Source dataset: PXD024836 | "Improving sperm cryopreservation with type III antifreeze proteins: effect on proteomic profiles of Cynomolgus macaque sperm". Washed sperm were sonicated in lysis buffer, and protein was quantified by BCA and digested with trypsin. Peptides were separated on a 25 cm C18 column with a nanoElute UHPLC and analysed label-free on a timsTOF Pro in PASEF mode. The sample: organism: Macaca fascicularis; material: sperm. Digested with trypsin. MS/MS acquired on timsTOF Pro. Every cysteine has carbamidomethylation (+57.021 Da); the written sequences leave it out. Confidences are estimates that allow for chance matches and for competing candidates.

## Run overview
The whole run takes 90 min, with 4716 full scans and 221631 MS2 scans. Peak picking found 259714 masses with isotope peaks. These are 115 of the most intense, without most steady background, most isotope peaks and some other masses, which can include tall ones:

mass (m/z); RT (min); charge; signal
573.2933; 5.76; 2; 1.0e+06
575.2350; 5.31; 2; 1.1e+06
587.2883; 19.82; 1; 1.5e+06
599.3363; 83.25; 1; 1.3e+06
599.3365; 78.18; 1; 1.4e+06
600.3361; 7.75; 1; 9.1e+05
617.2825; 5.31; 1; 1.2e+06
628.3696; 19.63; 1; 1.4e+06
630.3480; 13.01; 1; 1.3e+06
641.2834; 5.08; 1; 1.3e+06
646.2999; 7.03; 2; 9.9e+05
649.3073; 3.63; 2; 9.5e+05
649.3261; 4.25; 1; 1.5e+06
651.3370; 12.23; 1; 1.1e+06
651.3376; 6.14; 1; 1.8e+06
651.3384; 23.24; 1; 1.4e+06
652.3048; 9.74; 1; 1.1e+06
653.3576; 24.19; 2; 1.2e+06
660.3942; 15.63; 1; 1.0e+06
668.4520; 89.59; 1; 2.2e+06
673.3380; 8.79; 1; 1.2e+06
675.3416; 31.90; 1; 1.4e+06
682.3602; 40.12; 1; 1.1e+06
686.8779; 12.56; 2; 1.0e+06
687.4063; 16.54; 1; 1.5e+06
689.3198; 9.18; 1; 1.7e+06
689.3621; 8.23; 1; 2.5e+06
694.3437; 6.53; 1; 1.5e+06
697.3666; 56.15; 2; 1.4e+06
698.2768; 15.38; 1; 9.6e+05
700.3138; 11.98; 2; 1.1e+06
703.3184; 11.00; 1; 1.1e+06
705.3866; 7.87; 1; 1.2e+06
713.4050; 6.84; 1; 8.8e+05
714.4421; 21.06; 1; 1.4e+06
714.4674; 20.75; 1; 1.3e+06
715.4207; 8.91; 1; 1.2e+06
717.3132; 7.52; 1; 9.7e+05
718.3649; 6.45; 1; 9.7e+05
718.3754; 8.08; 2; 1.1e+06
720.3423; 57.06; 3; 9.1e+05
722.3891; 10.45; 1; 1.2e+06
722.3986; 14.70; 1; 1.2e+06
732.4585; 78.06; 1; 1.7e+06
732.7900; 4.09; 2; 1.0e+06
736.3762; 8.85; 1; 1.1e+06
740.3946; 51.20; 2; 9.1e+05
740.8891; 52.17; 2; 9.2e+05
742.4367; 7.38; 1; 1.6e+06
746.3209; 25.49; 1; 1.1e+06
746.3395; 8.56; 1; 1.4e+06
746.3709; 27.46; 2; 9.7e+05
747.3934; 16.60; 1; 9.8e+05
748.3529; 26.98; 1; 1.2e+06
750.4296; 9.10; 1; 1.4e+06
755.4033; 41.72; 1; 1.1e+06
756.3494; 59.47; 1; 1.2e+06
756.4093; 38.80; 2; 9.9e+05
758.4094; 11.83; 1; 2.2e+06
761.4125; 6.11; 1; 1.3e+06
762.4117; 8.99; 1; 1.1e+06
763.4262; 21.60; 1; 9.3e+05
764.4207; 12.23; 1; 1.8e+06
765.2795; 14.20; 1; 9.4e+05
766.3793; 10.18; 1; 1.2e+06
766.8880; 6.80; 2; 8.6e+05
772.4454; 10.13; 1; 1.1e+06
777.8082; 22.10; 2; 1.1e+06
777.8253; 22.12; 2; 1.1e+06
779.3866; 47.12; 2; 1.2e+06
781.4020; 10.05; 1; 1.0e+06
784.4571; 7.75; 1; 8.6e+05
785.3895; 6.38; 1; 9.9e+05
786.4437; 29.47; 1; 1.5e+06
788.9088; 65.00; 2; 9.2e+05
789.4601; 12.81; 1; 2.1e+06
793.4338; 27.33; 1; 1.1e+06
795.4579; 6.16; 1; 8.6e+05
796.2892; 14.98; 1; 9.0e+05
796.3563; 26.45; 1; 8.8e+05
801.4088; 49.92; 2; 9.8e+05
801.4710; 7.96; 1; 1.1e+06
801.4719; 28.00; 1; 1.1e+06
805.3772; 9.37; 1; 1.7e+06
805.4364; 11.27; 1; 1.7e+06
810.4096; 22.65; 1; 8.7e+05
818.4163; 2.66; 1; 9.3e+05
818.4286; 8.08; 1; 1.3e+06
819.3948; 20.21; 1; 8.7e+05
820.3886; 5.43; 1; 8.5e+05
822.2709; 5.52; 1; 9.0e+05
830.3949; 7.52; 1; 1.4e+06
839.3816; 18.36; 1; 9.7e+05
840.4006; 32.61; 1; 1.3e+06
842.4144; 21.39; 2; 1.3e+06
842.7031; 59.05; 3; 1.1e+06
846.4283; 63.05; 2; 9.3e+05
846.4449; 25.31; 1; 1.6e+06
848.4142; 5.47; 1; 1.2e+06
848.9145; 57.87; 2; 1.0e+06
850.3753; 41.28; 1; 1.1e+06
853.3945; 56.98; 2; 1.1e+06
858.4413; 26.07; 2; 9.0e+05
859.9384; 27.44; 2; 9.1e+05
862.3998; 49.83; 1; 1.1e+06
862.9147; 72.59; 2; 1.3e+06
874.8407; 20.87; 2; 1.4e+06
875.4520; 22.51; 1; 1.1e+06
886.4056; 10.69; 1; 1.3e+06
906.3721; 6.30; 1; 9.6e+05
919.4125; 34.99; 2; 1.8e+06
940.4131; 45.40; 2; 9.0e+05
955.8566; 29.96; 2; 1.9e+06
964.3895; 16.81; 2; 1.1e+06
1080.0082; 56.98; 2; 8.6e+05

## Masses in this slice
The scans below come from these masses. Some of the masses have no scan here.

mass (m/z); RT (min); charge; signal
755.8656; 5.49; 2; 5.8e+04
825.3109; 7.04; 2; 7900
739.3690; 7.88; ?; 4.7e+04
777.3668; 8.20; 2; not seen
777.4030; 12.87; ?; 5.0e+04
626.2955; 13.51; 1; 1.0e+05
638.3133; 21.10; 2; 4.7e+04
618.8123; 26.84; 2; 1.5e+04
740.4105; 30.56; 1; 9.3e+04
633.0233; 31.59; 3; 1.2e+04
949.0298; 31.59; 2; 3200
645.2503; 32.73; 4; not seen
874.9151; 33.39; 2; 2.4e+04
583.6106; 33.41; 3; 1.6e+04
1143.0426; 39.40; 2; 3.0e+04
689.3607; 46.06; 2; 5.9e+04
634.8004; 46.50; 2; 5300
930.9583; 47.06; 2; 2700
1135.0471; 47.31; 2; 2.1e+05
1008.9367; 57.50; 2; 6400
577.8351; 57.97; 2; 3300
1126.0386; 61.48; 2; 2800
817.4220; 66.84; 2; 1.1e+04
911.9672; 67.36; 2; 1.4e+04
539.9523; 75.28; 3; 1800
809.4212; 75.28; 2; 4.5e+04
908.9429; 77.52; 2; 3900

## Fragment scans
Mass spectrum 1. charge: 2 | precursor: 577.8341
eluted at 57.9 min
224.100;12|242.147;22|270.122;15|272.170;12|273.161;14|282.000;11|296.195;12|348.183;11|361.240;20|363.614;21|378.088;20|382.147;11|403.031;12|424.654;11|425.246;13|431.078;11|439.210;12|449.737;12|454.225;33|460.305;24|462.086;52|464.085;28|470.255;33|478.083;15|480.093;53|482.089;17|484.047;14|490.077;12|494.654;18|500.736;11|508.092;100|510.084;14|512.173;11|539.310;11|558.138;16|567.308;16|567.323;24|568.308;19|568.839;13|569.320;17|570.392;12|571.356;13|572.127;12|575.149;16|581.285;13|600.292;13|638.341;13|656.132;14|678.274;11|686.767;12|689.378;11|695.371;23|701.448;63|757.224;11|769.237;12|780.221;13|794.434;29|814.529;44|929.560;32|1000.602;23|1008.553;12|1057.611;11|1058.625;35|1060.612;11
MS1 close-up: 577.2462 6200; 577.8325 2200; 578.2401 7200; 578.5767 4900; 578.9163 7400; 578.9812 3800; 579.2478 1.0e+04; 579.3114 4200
Ions assigned: 361.240 y3 +LTK; 460.305 y4 +V; 701.448 y6 +LQ; 814.529 y7 +L; 929.560 y8 +D; 1000.602 y9 +A; 1057.611 y10 +G; 454.225 b5; 567.308 b6 +L; 695.371 b7 +Q; 794.434 b8 +V; 1008.553 b10 +LT; 539.310 a6; 568.839 precursor-H2O 2+; 569.320 precursor-NH3 2+; 470.255 int(DLLQ)
Rank 1: PGADLLQVLTK - very high, 99%

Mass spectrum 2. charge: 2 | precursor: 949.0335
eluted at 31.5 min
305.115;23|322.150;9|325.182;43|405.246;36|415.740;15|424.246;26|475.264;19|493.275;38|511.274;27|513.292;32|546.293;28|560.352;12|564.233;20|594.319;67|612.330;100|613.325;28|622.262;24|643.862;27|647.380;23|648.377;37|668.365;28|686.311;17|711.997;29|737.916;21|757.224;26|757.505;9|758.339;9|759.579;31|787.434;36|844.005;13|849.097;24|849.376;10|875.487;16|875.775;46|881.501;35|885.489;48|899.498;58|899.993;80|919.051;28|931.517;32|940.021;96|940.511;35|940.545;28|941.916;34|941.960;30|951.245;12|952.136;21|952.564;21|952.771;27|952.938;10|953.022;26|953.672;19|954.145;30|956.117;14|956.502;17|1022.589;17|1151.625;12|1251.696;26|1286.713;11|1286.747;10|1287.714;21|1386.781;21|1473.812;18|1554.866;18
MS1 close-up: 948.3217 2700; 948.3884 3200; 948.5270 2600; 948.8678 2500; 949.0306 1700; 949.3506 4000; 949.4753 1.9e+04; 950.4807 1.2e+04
Ions assigned: 560.352 y5; 647.380 y6 +S; 875.487 y8 +EV; 1386.781 y13; 1473.812 y14 +S; 899.498 y17 2+ +PQV; 325.182 b3 +VPQ; 424.246 b4 +V; 511.274 b5 +S; 612.330 b6 +T; 1022.589 b10; 1151.625 b11 +E; 1554.866 y15-H2O; 493.275 b5-H2O; 594.319 b6-H2O; 940.021 precursor-H2O 2+; 940.511 precursor-NH3 2+; 899.993 y17 2+ 13C
Rank 1: VPQVSTPTLVEVSRSLGK - very high, 99%

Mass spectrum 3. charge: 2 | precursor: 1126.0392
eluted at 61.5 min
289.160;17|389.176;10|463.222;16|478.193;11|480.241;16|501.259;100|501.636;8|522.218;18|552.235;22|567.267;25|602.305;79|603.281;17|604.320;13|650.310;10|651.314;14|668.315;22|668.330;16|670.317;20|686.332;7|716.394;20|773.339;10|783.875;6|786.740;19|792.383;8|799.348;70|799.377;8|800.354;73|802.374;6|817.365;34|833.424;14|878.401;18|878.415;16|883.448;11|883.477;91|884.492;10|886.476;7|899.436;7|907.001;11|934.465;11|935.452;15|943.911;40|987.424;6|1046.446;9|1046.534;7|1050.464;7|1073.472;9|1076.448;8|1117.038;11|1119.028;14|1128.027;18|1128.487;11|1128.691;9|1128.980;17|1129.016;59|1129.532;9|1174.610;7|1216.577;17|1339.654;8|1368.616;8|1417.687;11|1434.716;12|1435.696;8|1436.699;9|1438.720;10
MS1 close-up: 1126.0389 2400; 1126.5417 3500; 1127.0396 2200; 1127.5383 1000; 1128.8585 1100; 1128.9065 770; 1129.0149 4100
Ions assigned: 501.259 y4; 602.305 y5 +T; 883.477 y8 +PAL; 1046.534 y9 +Y; 1174.610 y10 +Q; 1434.716 y12 +PY; 686.332 b7; 817.365 b8 +M; 1368.616 b12; 1417.687 y12-NH3; 480.241 b5-H2O; 567.267 b6-H2O; 668.330 b7-H2O; 799.377 b8-H2O; 1117.038 precursor-H2O 2+; 389.176 int(PYQ); 552.235 int(PYQY)
Rank 1: (-18.01)-ELATTSTMPYQYPALTPEQK - very low, 35%

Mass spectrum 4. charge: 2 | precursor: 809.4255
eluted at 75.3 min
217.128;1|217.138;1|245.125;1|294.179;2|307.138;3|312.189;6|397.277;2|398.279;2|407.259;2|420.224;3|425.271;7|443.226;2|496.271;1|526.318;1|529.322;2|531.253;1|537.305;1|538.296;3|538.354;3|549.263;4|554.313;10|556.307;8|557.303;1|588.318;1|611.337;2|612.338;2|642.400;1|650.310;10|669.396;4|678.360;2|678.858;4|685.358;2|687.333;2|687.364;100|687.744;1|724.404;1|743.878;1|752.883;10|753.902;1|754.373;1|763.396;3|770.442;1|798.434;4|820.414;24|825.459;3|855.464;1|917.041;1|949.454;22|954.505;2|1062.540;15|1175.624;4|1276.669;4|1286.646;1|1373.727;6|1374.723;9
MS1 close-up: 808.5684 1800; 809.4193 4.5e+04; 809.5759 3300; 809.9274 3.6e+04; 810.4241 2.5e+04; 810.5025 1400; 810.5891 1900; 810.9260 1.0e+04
Ions assigned: 307.138 y2 +CK; 420.224 y3 +L; 549.263 y4 +E; 650.310 y5 +T; 763.396 y6 +L; 820.414 y7 +G; 949.454 y8 +E; 1062.540 y9 +L; 1175.624 y10 +L; 588.318 y10 2+; 1276.669 y11 +T; 1373.727 y12 +P; 687.364 y12 2+; 752.883 y13 2+ +M; 245.125 b2 +IM; 443.226 b4 +PT; 556.307 b5 +L; 669.396 b6 +L; 798.434 b7 +E; 855.464 b8 +G; 531.253 y4-H2O; 678.360 y12-H2O 2+; 678.858 y12-NH3 2+; 743.878 y13-H2O 2+; 538.296 b5-H2O; 217.138 a2; 770.442 a7; 294.179 int(PTL-H2O); 312.189 int(PTL); 425.271 int(PTLL); 554.313 int(PTLLE); 611.337 int(PTLLEG); 1374.723 y12 13C
Rank 1: IMPTLLEGLTELCK - very high, 99%

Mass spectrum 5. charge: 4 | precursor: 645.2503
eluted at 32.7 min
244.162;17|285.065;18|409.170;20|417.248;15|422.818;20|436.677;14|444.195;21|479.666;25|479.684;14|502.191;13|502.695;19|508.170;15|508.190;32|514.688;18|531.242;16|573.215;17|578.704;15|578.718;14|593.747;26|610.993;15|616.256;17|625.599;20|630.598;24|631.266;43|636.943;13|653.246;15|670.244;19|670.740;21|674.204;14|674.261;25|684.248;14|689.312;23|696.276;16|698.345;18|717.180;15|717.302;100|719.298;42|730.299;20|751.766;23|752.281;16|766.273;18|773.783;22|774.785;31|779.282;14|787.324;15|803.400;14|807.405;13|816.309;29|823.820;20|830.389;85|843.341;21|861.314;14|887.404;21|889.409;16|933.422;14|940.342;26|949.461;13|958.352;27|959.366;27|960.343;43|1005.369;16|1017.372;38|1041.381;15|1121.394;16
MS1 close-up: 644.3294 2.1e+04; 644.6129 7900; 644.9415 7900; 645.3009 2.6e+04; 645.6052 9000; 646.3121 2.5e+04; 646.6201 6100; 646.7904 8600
Ions assigned: 444.195 y3 +HCK; 696.276 y5 +DH; 843.341 y6 +F; 958.352 y7 +D; 479.684 y7 2+; 593.747 y9 2+ +VE; 730.299 y11 2+ +IC; 787.324 y12 2+ +N; 1005.369 b7
Rank 1: TYHCPWCNICVEDFDHHCK - high, 90%

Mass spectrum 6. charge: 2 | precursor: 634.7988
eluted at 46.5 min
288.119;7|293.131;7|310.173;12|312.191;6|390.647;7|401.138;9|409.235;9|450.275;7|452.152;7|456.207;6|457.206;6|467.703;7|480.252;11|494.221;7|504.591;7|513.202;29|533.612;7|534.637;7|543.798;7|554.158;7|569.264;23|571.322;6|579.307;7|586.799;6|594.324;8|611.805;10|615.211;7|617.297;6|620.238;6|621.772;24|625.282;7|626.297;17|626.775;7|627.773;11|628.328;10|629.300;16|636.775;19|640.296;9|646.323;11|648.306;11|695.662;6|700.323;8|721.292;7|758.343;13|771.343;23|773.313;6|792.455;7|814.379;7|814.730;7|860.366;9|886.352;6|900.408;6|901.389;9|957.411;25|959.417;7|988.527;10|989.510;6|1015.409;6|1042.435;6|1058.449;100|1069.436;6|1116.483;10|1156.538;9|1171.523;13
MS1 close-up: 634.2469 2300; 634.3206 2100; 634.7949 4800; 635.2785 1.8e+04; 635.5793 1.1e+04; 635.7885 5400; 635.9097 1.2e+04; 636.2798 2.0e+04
Ions assigned: 310.173 y2 +YK; 409.235 y3 +V; 569.264 y4 +C; 640.296 y5 +A; 771.343 y6 +M; 900.408 y7 +E; 957.411 y8 +G; 1058.449 y9 +T; 1171.523 y10 +L; 312.191 b3 +PLT; 629.300 b6 +GEM; 700.323 b7 +A; 860.366 b8 +C; 959.417 b9 +V; 480.252 b5-H2O; 626.297 precursor-NH3 2+; 288.119 int(TGE)
Rank 1: PLTGEMACVYK - very high, 99%

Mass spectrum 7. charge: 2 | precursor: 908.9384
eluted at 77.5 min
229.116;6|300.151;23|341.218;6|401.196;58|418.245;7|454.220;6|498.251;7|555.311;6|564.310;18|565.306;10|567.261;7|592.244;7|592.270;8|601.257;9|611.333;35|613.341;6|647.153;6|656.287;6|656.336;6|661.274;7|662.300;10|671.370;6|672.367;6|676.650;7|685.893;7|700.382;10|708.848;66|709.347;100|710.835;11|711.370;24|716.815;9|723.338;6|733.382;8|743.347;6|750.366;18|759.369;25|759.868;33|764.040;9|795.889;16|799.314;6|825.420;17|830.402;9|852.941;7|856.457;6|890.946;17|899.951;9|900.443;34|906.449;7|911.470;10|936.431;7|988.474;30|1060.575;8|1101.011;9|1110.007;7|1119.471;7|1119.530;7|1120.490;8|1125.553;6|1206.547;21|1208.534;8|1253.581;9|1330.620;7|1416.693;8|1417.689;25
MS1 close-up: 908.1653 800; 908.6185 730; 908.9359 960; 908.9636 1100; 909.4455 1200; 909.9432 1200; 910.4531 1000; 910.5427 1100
Ions assigned: 564.310 y4; 711.370 y5 +F; 825.420 y6 +N; 988.474 y7 +Y; 1119.530 y8 +M; 1206.547 y9 +S; 1416.693 y11 +PL; 708.848 y11 2+; 759.369 y12 2+ +T; 229.116 b2 +VE; 300.151 b3 +A; 401.196 b4 +T; 498.251 b5 +P; 611.333 b6 +L; 1253.581 b11; 750.366 y12-H2O 2+; 899.951 precursor-H2O 2+; 900.443 precursor-NH3 2+; 592.270 int(PLSMY); 709.347 y11 2+ 13C; 759.868 y12 2+ 13C
Rank 1: VEATPLSMYNFFIER - very high, 99%

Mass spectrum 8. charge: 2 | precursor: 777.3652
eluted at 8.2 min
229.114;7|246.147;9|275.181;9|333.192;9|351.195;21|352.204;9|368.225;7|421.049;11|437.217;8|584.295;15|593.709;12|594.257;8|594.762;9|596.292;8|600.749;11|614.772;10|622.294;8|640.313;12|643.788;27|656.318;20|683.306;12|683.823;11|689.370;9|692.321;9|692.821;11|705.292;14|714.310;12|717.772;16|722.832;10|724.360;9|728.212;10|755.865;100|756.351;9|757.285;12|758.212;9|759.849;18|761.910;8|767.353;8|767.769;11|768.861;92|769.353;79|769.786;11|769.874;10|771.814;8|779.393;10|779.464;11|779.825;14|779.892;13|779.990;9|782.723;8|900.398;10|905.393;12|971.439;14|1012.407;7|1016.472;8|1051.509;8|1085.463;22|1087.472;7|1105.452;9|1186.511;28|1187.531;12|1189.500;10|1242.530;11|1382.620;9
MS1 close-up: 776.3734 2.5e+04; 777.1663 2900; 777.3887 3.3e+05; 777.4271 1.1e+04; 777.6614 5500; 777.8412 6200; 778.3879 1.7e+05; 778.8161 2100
Ions assigned: 656.318 y5; 1085.463 y9; 1186.511 y10 +T; 1382.620 y12 +PV; 368.225 b3 +K(+43.01)PV; 584.295 b5 +TD; 683.306 y12-NH3 2+; 351.195 b3-NH3; 767.353 b7-NH3; 768.861 precursor-NH3 2+
Rank 1: K(+43.01)PVTDAENCHLAR - very low, 35%

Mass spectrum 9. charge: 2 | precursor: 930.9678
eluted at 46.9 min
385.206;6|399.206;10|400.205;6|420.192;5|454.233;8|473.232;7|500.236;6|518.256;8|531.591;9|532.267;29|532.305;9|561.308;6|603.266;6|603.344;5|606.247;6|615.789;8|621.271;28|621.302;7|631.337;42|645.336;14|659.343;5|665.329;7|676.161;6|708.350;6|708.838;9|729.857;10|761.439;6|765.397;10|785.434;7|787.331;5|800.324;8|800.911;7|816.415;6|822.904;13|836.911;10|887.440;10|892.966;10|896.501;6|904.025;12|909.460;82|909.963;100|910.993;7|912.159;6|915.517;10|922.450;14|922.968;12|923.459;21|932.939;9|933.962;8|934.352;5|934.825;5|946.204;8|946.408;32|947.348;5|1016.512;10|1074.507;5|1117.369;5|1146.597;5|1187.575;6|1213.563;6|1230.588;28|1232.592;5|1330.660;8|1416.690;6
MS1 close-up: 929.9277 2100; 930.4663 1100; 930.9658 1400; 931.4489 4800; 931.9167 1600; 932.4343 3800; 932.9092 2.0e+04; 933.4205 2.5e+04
Ions assigned: 621.271 y4; 946.408 y7 +STH; 1230.588 y9 +IK(+43.01); 665.329 y10 2+ +V; 729.857 y11 2+ +E; 532.267 b5; 631.337 b6 +V; 915.517 b8 +IK(+43.01); 603.266 y4-H2O; 1213.563 y9-NH3; 603.344 a6; 922.450 precursor-NH3 2+
Rank 1: AFALEVIK(+43.01)STHQCWK - very low, 35%

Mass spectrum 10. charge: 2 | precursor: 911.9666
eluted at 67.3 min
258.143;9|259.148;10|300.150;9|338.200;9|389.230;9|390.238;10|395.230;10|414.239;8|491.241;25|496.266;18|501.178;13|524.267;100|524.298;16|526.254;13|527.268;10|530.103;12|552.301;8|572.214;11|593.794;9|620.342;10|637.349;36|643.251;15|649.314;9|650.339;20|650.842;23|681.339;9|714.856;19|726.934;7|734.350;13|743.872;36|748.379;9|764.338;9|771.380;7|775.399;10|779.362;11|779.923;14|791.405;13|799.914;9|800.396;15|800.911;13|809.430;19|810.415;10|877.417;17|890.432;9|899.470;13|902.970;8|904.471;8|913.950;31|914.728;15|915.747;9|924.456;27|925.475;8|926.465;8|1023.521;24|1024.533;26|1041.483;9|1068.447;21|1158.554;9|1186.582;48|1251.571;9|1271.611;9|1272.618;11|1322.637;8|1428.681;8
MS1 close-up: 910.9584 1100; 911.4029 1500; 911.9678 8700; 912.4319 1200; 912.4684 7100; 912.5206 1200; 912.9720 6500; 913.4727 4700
Ions assigned: 389.230 y3 +LEK; 552.301 y4 +Y; 681.339 y5 +E; 809.430 y6 +K; 924.456 y7 +D; 1023.521 y8 +V; 1186.582 y9 +Y; 593.794 y9 2+; 650.339 y10 2+ +L; 1428.681 y11 +E; 714.856 y11 2+; 799.914 y13 2+ +LG; 338.200 b3 +(-17.03)-QLL; 395.230 b4 +G; 524.267 b5 +E; 637.349 b6 +L; 800.396 b7 +Y; 899.470 b8 +V; 258.143 y2-H2O; 734.350 y12-H2O 2+; 791.405 y13-NH3 2+; 902.970 precursor-H2O 2+; 300.150 int(LGE); 491.241 int(LYVD); 650.842 y10 2+ 13C; 1024.533 y8 13C
Rank 1: (-17.03)-QLLGELYVDKEYLEK - very high, 99%

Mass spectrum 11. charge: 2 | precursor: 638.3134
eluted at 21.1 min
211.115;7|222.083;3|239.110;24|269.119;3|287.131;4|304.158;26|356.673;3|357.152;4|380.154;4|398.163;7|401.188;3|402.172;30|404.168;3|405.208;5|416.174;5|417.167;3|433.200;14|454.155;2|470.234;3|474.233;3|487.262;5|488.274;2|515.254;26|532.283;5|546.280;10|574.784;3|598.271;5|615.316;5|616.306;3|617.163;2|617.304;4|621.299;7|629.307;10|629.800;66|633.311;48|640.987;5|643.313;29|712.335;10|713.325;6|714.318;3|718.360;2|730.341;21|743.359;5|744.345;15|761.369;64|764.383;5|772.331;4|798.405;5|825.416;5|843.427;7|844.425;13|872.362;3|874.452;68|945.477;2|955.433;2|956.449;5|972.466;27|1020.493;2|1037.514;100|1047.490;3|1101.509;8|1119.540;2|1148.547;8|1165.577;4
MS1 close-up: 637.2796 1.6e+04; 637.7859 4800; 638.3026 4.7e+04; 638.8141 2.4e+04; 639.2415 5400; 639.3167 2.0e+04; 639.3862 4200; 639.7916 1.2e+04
Ions assigned: -
Rank 1: unidentified

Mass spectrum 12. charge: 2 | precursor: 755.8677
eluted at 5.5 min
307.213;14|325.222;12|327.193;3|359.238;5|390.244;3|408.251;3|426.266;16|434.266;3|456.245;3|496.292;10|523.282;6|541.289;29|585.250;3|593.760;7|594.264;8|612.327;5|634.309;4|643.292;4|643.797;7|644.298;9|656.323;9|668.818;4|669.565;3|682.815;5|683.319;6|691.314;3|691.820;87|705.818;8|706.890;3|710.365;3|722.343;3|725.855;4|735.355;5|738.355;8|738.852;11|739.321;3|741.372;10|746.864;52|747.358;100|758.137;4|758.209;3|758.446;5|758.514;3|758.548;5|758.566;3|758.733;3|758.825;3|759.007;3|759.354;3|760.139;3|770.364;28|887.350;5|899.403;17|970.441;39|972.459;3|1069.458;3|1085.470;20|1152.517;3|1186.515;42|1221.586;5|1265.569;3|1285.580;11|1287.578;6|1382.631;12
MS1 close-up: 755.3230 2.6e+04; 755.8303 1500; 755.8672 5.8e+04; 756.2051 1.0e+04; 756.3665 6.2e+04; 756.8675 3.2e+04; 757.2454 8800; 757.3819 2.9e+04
Ions assigned: 359.238 y3 +LAR; 496.292 y4 +H; 656.323 y5 +C; 770.364 y6 +N; 899.403 y7 +E; 970.441 y8 +A; 1085.470 y9 +D; 1186.515 y10 +T; 593.760 y10 2+; 1285.580 y11 +V; 643.292 y11 2+; 1382.631 y12 +P; 691.820 y12 2+; 325.222 b3 +KPV; 426.266 b4 +T; 541.289 b5 +D; 612.327 b6 +A; 741.372 b7 +E; 1265.569 b11; 668.818 b12 2+ +A; 585.250 y10-NH3 2+; 682.815 y12-H2O 2+; 307.213 b3-H2O; 408.251 b4-H2O; 523.282 b5-H2O; 746.864 precursor-H2O 2+; 747.358 precursor-NH3 2+; 594.264 y10 2+ 13C; 683.319 y12-H2O 2+ 13C
Rank 1: KPVTDAENCHLAR - very high, 99%

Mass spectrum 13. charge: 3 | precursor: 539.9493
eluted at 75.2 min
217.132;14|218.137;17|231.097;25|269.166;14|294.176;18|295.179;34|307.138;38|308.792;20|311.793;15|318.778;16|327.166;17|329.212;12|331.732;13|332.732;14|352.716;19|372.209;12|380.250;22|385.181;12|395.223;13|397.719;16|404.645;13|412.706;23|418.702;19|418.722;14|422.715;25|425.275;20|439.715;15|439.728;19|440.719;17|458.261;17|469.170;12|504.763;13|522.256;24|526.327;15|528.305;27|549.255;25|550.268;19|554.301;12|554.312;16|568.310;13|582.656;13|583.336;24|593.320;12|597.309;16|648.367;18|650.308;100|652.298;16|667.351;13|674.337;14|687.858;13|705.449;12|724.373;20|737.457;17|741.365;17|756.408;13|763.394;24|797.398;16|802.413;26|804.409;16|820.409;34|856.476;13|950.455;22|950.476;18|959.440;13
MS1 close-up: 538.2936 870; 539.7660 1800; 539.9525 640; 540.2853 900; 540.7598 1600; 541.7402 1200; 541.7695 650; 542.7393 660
Ions assigned: 307.138 y2 +CK; 650.308 y5 +TEL; 763.394 y6 +L; 820.409 y7 +G; 802.413 y7-H2O
Rank 1: IMPTLLEGLTELCK - low, 45%

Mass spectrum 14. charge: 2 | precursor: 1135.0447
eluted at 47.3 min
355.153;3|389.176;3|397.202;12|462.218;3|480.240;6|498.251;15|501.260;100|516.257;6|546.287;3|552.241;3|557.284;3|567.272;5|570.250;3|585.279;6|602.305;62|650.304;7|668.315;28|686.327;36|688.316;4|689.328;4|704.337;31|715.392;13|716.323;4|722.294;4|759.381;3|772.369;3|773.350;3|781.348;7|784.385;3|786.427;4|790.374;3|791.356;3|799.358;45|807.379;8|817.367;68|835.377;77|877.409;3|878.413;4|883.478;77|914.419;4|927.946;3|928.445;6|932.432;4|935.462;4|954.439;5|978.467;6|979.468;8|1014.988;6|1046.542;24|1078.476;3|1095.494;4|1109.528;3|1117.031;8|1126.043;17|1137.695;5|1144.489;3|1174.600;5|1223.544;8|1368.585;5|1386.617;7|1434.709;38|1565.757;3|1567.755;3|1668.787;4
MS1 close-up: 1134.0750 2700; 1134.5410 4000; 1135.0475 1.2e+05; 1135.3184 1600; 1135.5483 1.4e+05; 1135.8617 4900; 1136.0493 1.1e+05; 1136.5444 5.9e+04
Ions assigned: 501.260 y4; 602.305 y5 +T; 715.392 y6 +L; 786.427 y7 +A; 883.478 y8 +P; 1046.542 y9 +Y; 1174.600 y10 +Q; 1434.709 y12 +PY; 1565.757 y13 +M; 877.409 y15 2+ +ST; 927.946 y16 2+ +T; 978.467 y17 2+ +T; 516.257 b5; 704.337 b7 +ST; 835.377 b8 +M; 932.432 b9 +P; 1095.494 b10 +Y; 1223.544 b11 +Q; 1386.617 b12 +Y; 397.202 b4-H2O; 498.251 b5-H2O; 585.279 b6-H2O; 686.327 b7-H2O; 817.367 b8-H2O; 914.419 b9-H2O; 1368.585 b12-H2O; 807.379 a8; 1126.043 precursor-H2O 2+; 389.176 int(PYQ); 552.241 int(PYQY); 928.445 y16 2+ 13C
Rank 1: ELATTSTMPYQYPALTPEQK - very high, 99%

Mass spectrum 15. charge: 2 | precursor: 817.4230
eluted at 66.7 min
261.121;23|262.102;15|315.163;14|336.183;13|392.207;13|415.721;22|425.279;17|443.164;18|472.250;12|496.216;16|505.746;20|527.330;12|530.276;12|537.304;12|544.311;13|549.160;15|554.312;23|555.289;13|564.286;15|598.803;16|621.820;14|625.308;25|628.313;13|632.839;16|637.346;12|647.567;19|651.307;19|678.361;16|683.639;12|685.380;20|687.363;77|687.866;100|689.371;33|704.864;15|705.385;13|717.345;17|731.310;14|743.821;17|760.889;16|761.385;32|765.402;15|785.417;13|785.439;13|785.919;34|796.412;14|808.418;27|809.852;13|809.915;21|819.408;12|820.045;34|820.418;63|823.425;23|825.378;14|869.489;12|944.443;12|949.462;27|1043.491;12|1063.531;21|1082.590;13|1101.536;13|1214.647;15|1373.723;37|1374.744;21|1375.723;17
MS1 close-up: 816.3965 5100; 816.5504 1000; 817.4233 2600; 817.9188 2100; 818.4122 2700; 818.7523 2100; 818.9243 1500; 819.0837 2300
Compared with scan 4, the neutral mass is about 15.99 Da heavier. Shared peaks include that scan's y7, y8, y12 and y12 2+. Moved by the same mass, divided by the ion's charge: scan 4's b2 to 261.121, b6 to 685.380, y13 2+ to 760.889.
Ions assigned: 820.418 y7; 949.462 y8 +E; 1373.723 y12; 687.363 y12 2+; 760.889 y13 2+ +M(+15.99); 261.121 b2 +IM(+15.99); 685.380 b6; 1214.647 b11; 678.361 y12-H2O 2+; 796.412 b7-H2O; 808.418 precursor-H2O 2+; 554.312 int(PTLLE); 687.866 y12 2+ 13C
Rank 1: IM(+15.99)PTLLEGLTELCK - moderate, 70%

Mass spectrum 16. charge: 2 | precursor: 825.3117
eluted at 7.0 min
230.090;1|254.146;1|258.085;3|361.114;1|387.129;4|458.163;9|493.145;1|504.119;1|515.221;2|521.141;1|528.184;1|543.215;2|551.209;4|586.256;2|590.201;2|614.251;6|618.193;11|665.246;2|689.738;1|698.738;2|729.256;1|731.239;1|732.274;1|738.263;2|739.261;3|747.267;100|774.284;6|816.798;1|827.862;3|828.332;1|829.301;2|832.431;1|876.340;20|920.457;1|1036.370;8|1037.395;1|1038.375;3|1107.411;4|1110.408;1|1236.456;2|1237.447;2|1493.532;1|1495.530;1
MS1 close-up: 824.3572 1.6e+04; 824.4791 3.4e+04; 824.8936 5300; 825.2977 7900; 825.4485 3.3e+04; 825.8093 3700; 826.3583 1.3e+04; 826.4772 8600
Ions assigned: 551.209 y4; 665.246 y5 +N; 876.340 y7 +PN; 1036.370 y8 +C; 1107.411 y9 +A; 1236.456 y10 +E; 698.738 y11 2+ +C; 1493.532 y12 +P; 747.267 y12 2+; 254.146 b3 +GVP; 543.215 b5 +CE; 614.251 b6 +A; 774.284 b7 +C; 689.738 y11-H2O 2+; 738.263 y12-H2O 2+; 515.221 a5; 586.256 a6; 816.798 precursor-NH3 2+; 258.085 int(PC); 361.114 int(CEA); 387.129 int(PCE); 458.163 int(PCEA); 521.141 int(CEAC); 618.193 int(PCEAC)
Rank 1: GVPCEACPNNCEDK - very high, 99%

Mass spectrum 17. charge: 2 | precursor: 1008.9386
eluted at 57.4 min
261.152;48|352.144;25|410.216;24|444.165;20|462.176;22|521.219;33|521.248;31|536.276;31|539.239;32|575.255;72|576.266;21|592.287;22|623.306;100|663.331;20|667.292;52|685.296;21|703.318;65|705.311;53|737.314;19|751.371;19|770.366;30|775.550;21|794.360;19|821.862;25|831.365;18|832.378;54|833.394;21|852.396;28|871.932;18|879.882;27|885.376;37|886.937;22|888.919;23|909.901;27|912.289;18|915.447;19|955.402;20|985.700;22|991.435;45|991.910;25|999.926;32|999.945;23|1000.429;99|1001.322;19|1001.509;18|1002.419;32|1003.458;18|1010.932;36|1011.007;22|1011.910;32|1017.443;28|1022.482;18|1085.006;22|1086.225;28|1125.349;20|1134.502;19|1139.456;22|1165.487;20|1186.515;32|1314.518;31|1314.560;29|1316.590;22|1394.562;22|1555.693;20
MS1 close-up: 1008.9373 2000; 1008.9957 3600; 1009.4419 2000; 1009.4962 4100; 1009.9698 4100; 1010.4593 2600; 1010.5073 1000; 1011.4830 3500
Ions assigned: 261.152 y2 +NK; 536.276 y4 +QF; 623.306 y5 +S; 770.366 y6 +F; 1000.429 y8 +DD; 1186.515 y9 +W; 1314.560 y10 +Q; 1555.693 y12 +LQ; 462.176 b5; 575.255 b6 +L; 703.318 b7 +Q; 831.365 b8 +Q; 1017.443 b9 +W; 1394.562 b12 +DDF; 444.165 b5-H2O; 685.296 b7-H2O; 999.945 precursor-H2O 2+
Rank 1: DGSTTLQQWDDFSQFNK - high, 90%

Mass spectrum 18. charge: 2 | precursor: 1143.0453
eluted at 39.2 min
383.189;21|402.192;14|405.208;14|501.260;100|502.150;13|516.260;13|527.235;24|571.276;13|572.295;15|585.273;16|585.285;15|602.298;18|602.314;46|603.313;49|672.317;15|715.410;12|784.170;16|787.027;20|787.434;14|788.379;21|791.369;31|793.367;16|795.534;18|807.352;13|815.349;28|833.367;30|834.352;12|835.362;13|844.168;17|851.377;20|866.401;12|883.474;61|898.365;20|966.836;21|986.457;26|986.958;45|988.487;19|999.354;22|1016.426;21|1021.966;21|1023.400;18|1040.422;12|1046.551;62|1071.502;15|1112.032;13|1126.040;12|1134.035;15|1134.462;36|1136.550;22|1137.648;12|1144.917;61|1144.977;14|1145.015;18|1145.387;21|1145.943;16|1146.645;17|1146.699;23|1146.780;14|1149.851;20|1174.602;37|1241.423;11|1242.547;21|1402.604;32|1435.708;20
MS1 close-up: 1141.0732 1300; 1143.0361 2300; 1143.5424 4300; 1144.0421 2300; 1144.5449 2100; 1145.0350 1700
Relative to scan 14, this peptide measures about 16.00 Da heavier. The peaks in common include scan 14's b5, y4, y5, y8, y9 and y10. Moved by the same mass, divided by the ion's charge: scan 14's b8 to 851.377, b12 to 1402.604, y17 2+ to 986.457.
Ions assigned: 501.260 y4; 602.314 y5 +T; 715.410 y6 +L; 883.474 y8 +PA; 1046.551 y9 +Y; 1174.602 y10 +Q; 791.369 y13 2+ +M(+15.99)PY; 986.457 y17 2+; 1021.966 y18 2+ +A; 516.260 b5; 851.377 b8 +STM(+15.99); 1402.604 b12; 585.285 b6-H2O; 833.367 b8-H2O; 1134.035 precursor-H2O 2+; 986.958 y17 2+ 13C
Rank 1: ELATTSTM(+15.99)PYQYPALTPEQK - very high, 99%

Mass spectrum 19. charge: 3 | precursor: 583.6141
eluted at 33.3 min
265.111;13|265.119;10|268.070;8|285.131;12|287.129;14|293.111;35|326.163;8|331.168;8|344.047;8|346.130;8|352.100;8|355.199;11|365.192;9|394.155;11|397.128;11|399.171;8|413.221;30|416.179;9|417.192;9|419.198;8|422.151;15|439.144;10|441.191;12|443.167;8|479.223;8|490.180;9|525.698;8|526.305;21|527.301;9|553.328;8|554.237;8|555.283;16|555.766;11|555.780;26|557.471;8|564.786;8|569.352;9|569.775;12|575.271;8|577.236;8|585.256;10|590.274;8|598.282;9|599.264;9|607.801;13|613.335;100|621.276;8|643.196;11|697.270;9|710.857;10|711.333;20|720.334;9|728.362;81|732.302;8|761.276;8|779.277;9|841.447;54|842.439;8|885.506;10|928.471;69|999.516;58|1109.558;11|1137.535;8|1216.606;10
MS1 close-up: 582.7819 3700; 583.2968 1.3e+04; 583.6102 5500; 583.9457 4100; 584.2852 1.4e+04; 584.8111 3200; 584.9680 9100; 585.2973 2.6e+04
Ions assigned: 413.221 y3 +THR; 526.305 y4 +I; 613.335 y5 +S; 728.362 y6 +D; 841.447 y7 +L; 928.471 y8 +S; 999.516 y9 +A; 607.801 y11 2+ +SQ; 293.111 b2 +YE; 422.151 b3 +E; 711.333 y6-NH3; 1109.558 y10-H2O; 555.283 y10-H2O 2+; 555.780 y10-NH3 2+; 732.302 b6-H2O; 265.119 a2; 394.155 a3; 417.192 int(DSIT)
Rank 1: YEELSQASLDSITHR - very high, 99%

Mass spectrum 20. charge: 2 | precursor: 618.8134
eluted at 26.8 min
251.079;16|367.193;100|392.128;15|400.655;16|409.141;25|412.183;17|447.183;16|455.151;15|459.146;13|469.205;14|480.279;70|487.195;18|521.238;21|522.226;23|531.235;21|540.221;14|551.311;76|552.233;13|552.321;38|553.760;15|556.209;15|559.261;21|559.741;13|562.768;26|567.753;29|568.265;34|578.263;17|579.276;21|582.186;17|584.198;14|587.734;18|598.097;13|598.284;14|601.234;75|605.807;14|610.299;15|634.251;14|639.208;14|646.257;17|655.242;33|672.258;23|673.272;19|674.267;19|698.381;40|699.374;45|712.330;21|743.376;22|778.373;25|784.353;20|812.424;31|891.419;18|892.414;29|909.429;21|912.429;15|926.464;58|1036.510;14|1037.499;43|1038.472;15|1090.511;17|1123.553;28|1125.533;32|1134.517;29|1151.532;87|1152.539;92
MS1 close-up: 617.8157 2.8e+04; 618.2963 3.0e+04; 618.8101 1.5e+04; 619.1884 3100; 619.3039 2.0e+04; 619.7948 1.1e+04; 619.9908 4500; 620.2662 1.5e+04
Ions assigned: 367.193 y3 +GYK; 480.279 y4 +L; 551.311 y5 +A; 698.381 y6 +F; 812.424 y7 +N; 926.464 y8 +N; 1123.553 y10 +S(-18.01)Q; 1090.511 b10; 909.429 y8-NH3; 1037.499 y9-NH3; 553.760 y10-NH3 2+; 521.238 b5-H2O; 522.226 b5-NH3; 610.299 precursor-NH3 2+
Rank 1: LS(-18.01)QNNFALGYK - high, 90%

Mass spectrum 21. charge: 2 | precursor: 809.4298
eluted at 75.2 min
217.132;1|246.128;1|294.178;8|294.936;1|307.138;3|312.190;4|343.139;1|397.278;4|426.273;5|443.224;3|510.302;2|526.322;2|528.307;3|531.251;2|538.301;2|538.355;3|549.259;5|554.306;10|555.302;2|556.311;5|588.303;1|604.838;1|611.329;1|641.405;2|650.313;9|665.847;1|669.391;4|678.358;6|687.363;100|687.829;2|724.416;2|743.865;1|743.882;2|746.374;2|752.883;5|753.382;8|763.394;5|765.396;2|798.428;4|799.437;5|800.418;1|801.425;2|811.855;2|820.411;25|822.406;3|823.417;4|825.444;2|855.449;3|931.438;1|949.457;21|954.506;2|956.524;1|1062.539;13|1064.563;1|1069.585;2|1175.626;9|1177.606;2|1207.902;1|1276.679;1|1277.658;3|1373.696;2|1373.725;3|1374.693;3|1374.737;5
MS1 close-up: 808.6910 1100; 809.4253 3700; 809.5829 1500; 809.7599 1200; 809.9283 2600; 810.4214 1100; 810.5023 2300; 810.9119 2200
Same precursor as scan 4 and at about the same time. Shared peaks include that scan's y7, y8, y9, y10, y11, y12, y12 2+ and y13 2+.
Ions assigned: 307.138 y2 +CK; 549.259 y4 +EL; 650.313 y5 +T; 763.394 y6 +L; 820.411 y7 +G; 949.457 y8 +E; 1062.539 y9 +L; 1175.626 y10 +L; 588.303 y10 2+; 1276.679 y11 +T; 1373.725 y12 +P; 687.363 y12 2+; 752.883 y13 2+ +M; 443.224 b4; 556.311 b5 +L; 669.391 b6 +L; 798.428 b7 +E; 855.449 b8 +G; 1069.585 b10 +LT; 531.251 y4-H2O; 746.374 y6-NH3; 931.438 y8-H2O; 678.358 y12-H2O 2+; 743.882 y13-H2O 2+; 538.301 b5-H2O; 217.132 a2; 800.418 precursor-H2O 2+; 294.178 int(PTL-H2O); 312.190 int(PTL); 611.329 int(PTLLEG); 753.382 y13 2+ 13C
Rank 1: IMPTLLEGLTELCK - very high, 99%

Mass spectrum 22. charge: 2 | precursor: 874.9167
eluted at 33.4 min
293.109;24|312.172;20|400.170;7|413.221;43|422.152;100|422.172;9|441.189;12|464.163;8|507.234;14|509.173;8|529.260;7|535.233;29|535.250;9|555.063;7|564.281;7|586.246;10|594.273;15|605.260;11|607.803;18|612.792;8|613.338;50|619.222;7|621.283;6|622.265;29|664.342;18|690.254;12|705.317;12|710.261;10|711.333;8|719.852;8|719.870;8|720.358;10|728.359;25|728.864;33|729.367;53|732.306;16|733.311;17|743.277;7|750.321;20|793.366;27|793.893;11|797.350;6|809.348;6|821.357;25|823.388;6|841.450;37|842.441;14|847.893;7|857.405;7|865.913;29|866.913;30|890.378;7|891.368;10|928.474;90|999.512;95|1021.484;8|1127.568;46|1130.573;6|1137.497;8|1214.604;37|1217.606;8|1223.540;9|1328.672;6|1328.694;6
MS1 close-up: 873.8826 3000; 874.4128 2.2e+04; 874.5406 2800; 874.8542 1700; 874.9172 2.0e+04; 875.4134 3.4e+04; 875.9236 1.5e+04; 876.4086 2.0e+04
The same neutral mass as scan 19, in a different charge state and at about the same time. Recurring here: that scan's b3, y3, y5, y6, y7, y8, y9 and y11 2+.
Ions assigned: 312.172 y2 +HR; 413.221 y3 +T; 613.338 y5 +SI; 728.359 y6 +D; 841.450 y7 +L; 928.474 y8 +S; 999.512 y9 +A; 1127.568 y10 +Q; 564.281 y10 2+; 1214.604 y11 +S; 607.803 y11 2+; 664.342 y12 2+ +L; 728.864 y13 2+ +E; 293.109 b2 +YE; 422.152 b3 +E; 535.233 b4 +L; 622.265 b5 +S; 750.321 b6 +Q; 821.357 b7 +A; 1223.540 b11; 711.333 y6-NH3; 719.852 y13-H2O 2+; 720.358 y13-NH3 2+; 732.306 b6-H2O; 890.378 b8-H2O; 891.368 b8-NH3; 594.273 a5; 793.366 a7; 865.913 precursor-H2O 2+; 729.367 y13 2+ 13C
Rank 1: YEELSQASLDSITHR - very high, 99%

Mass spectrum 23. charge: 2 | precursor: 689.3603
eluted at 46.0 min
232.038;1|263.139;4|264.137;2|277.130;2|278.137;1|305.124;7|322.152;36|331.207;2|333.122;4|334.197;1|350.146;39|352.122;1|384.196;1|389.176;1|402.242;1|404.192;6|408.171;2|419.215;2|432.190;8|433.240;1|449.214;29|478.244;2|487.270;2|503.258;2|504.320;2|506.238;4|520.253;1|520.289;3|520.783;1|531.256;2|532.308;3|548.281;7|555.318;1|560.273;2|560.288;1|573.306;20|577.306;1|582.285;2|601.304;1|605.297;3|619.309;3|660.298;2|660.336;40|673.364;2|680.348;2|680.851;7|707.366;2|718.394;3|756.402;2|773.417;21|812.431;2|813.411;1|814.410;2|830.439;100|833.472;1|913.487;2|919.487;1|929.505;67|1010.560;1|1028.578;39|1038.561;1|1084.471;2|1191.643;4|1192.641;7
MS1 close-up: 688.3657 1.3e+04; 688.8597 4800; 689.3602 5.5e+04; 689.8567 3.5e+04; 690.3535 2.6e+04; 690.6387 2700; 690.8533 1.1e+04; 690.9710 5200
Ions assigned: 331.207 y3 +VGR; 402.242 y4 +A; 573.306 y6 +GN; 660.336 y7 +S; 773.417 y8 +L; 830.439 y9 +G; 929.505 y10 +V; 1028.578 y11 +V; 1191.643 y12 +Y; 350.146 b2 +WY; 449.214 b3 +V; 548.281 b4 +V; 605.297 b5 +G; 812.431 y9-H2O; 813.411 y9-NH3; 1010.560 y11-H2O; 322.152 a2; 520.289 a4; 577.306 a5; 680.348 precursor-H2O 2+; 680.851 precursor-NH3 2+; 263.139 int(YV)
Rank 1: WYVVGLSGNAVGR - very high, 99%

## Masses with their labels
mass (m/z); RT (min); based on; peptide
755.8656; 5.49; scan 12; KPVTDAENCHLAR
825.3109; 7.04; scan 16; GVPCEACPNNCEDK
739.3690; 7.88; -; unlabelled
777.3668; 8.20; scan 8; K(+43.01)PVTDAENCHLAR (only a guess)
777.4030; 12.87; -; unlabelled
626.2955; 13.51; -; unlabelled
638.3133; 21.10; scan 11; unlabelled
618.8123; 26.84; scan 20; LS(-18.01)QNNFALGYK
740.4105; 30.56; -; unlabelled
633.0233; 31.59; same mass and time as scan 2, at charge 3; VPQVSTPTLVEVSRSLGK
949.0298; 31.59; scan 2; VPQVSTPTLVEVSRSLGK
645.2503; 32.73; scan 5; TYHCPWCNICVEDFDHHCK
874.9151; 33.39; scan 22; YEELSQASLDSITHR
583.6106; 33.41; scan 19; YEELSQASLDSITHR
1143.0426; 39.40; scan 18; ELATTSTM(+15.99)PYQYPALTPEQK
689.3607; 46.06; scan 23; WYVVGLSGNAVGR
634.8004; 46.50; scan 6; PLTGEMACVYK
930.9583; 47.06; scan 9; AFALEVIK(+43.01)STHQCWK (only a guess)
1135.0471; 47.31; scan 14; ELATTSTMPYQYPALTPEQK
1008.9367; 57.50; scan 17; DGSTTLQQWDDFSQFNK
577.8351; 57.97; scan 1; PGADLLQVLTK
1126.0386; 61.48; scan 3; (-18.01)-ELATTSTMPYQYPALTPEQK (only a guess)
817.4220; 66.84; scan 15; IM(+15.99)PTLLEGLTELCK (uncertain)
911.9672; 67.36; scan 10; (-17.03)-QLLGELYVDKEYLEK
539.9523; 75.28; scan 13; IMPTLLEGLTELCK (only a guess)
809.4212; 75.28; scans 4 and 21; IMPTLLEGLTELCK
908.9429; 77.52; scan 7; VEATPLSMYNFFIER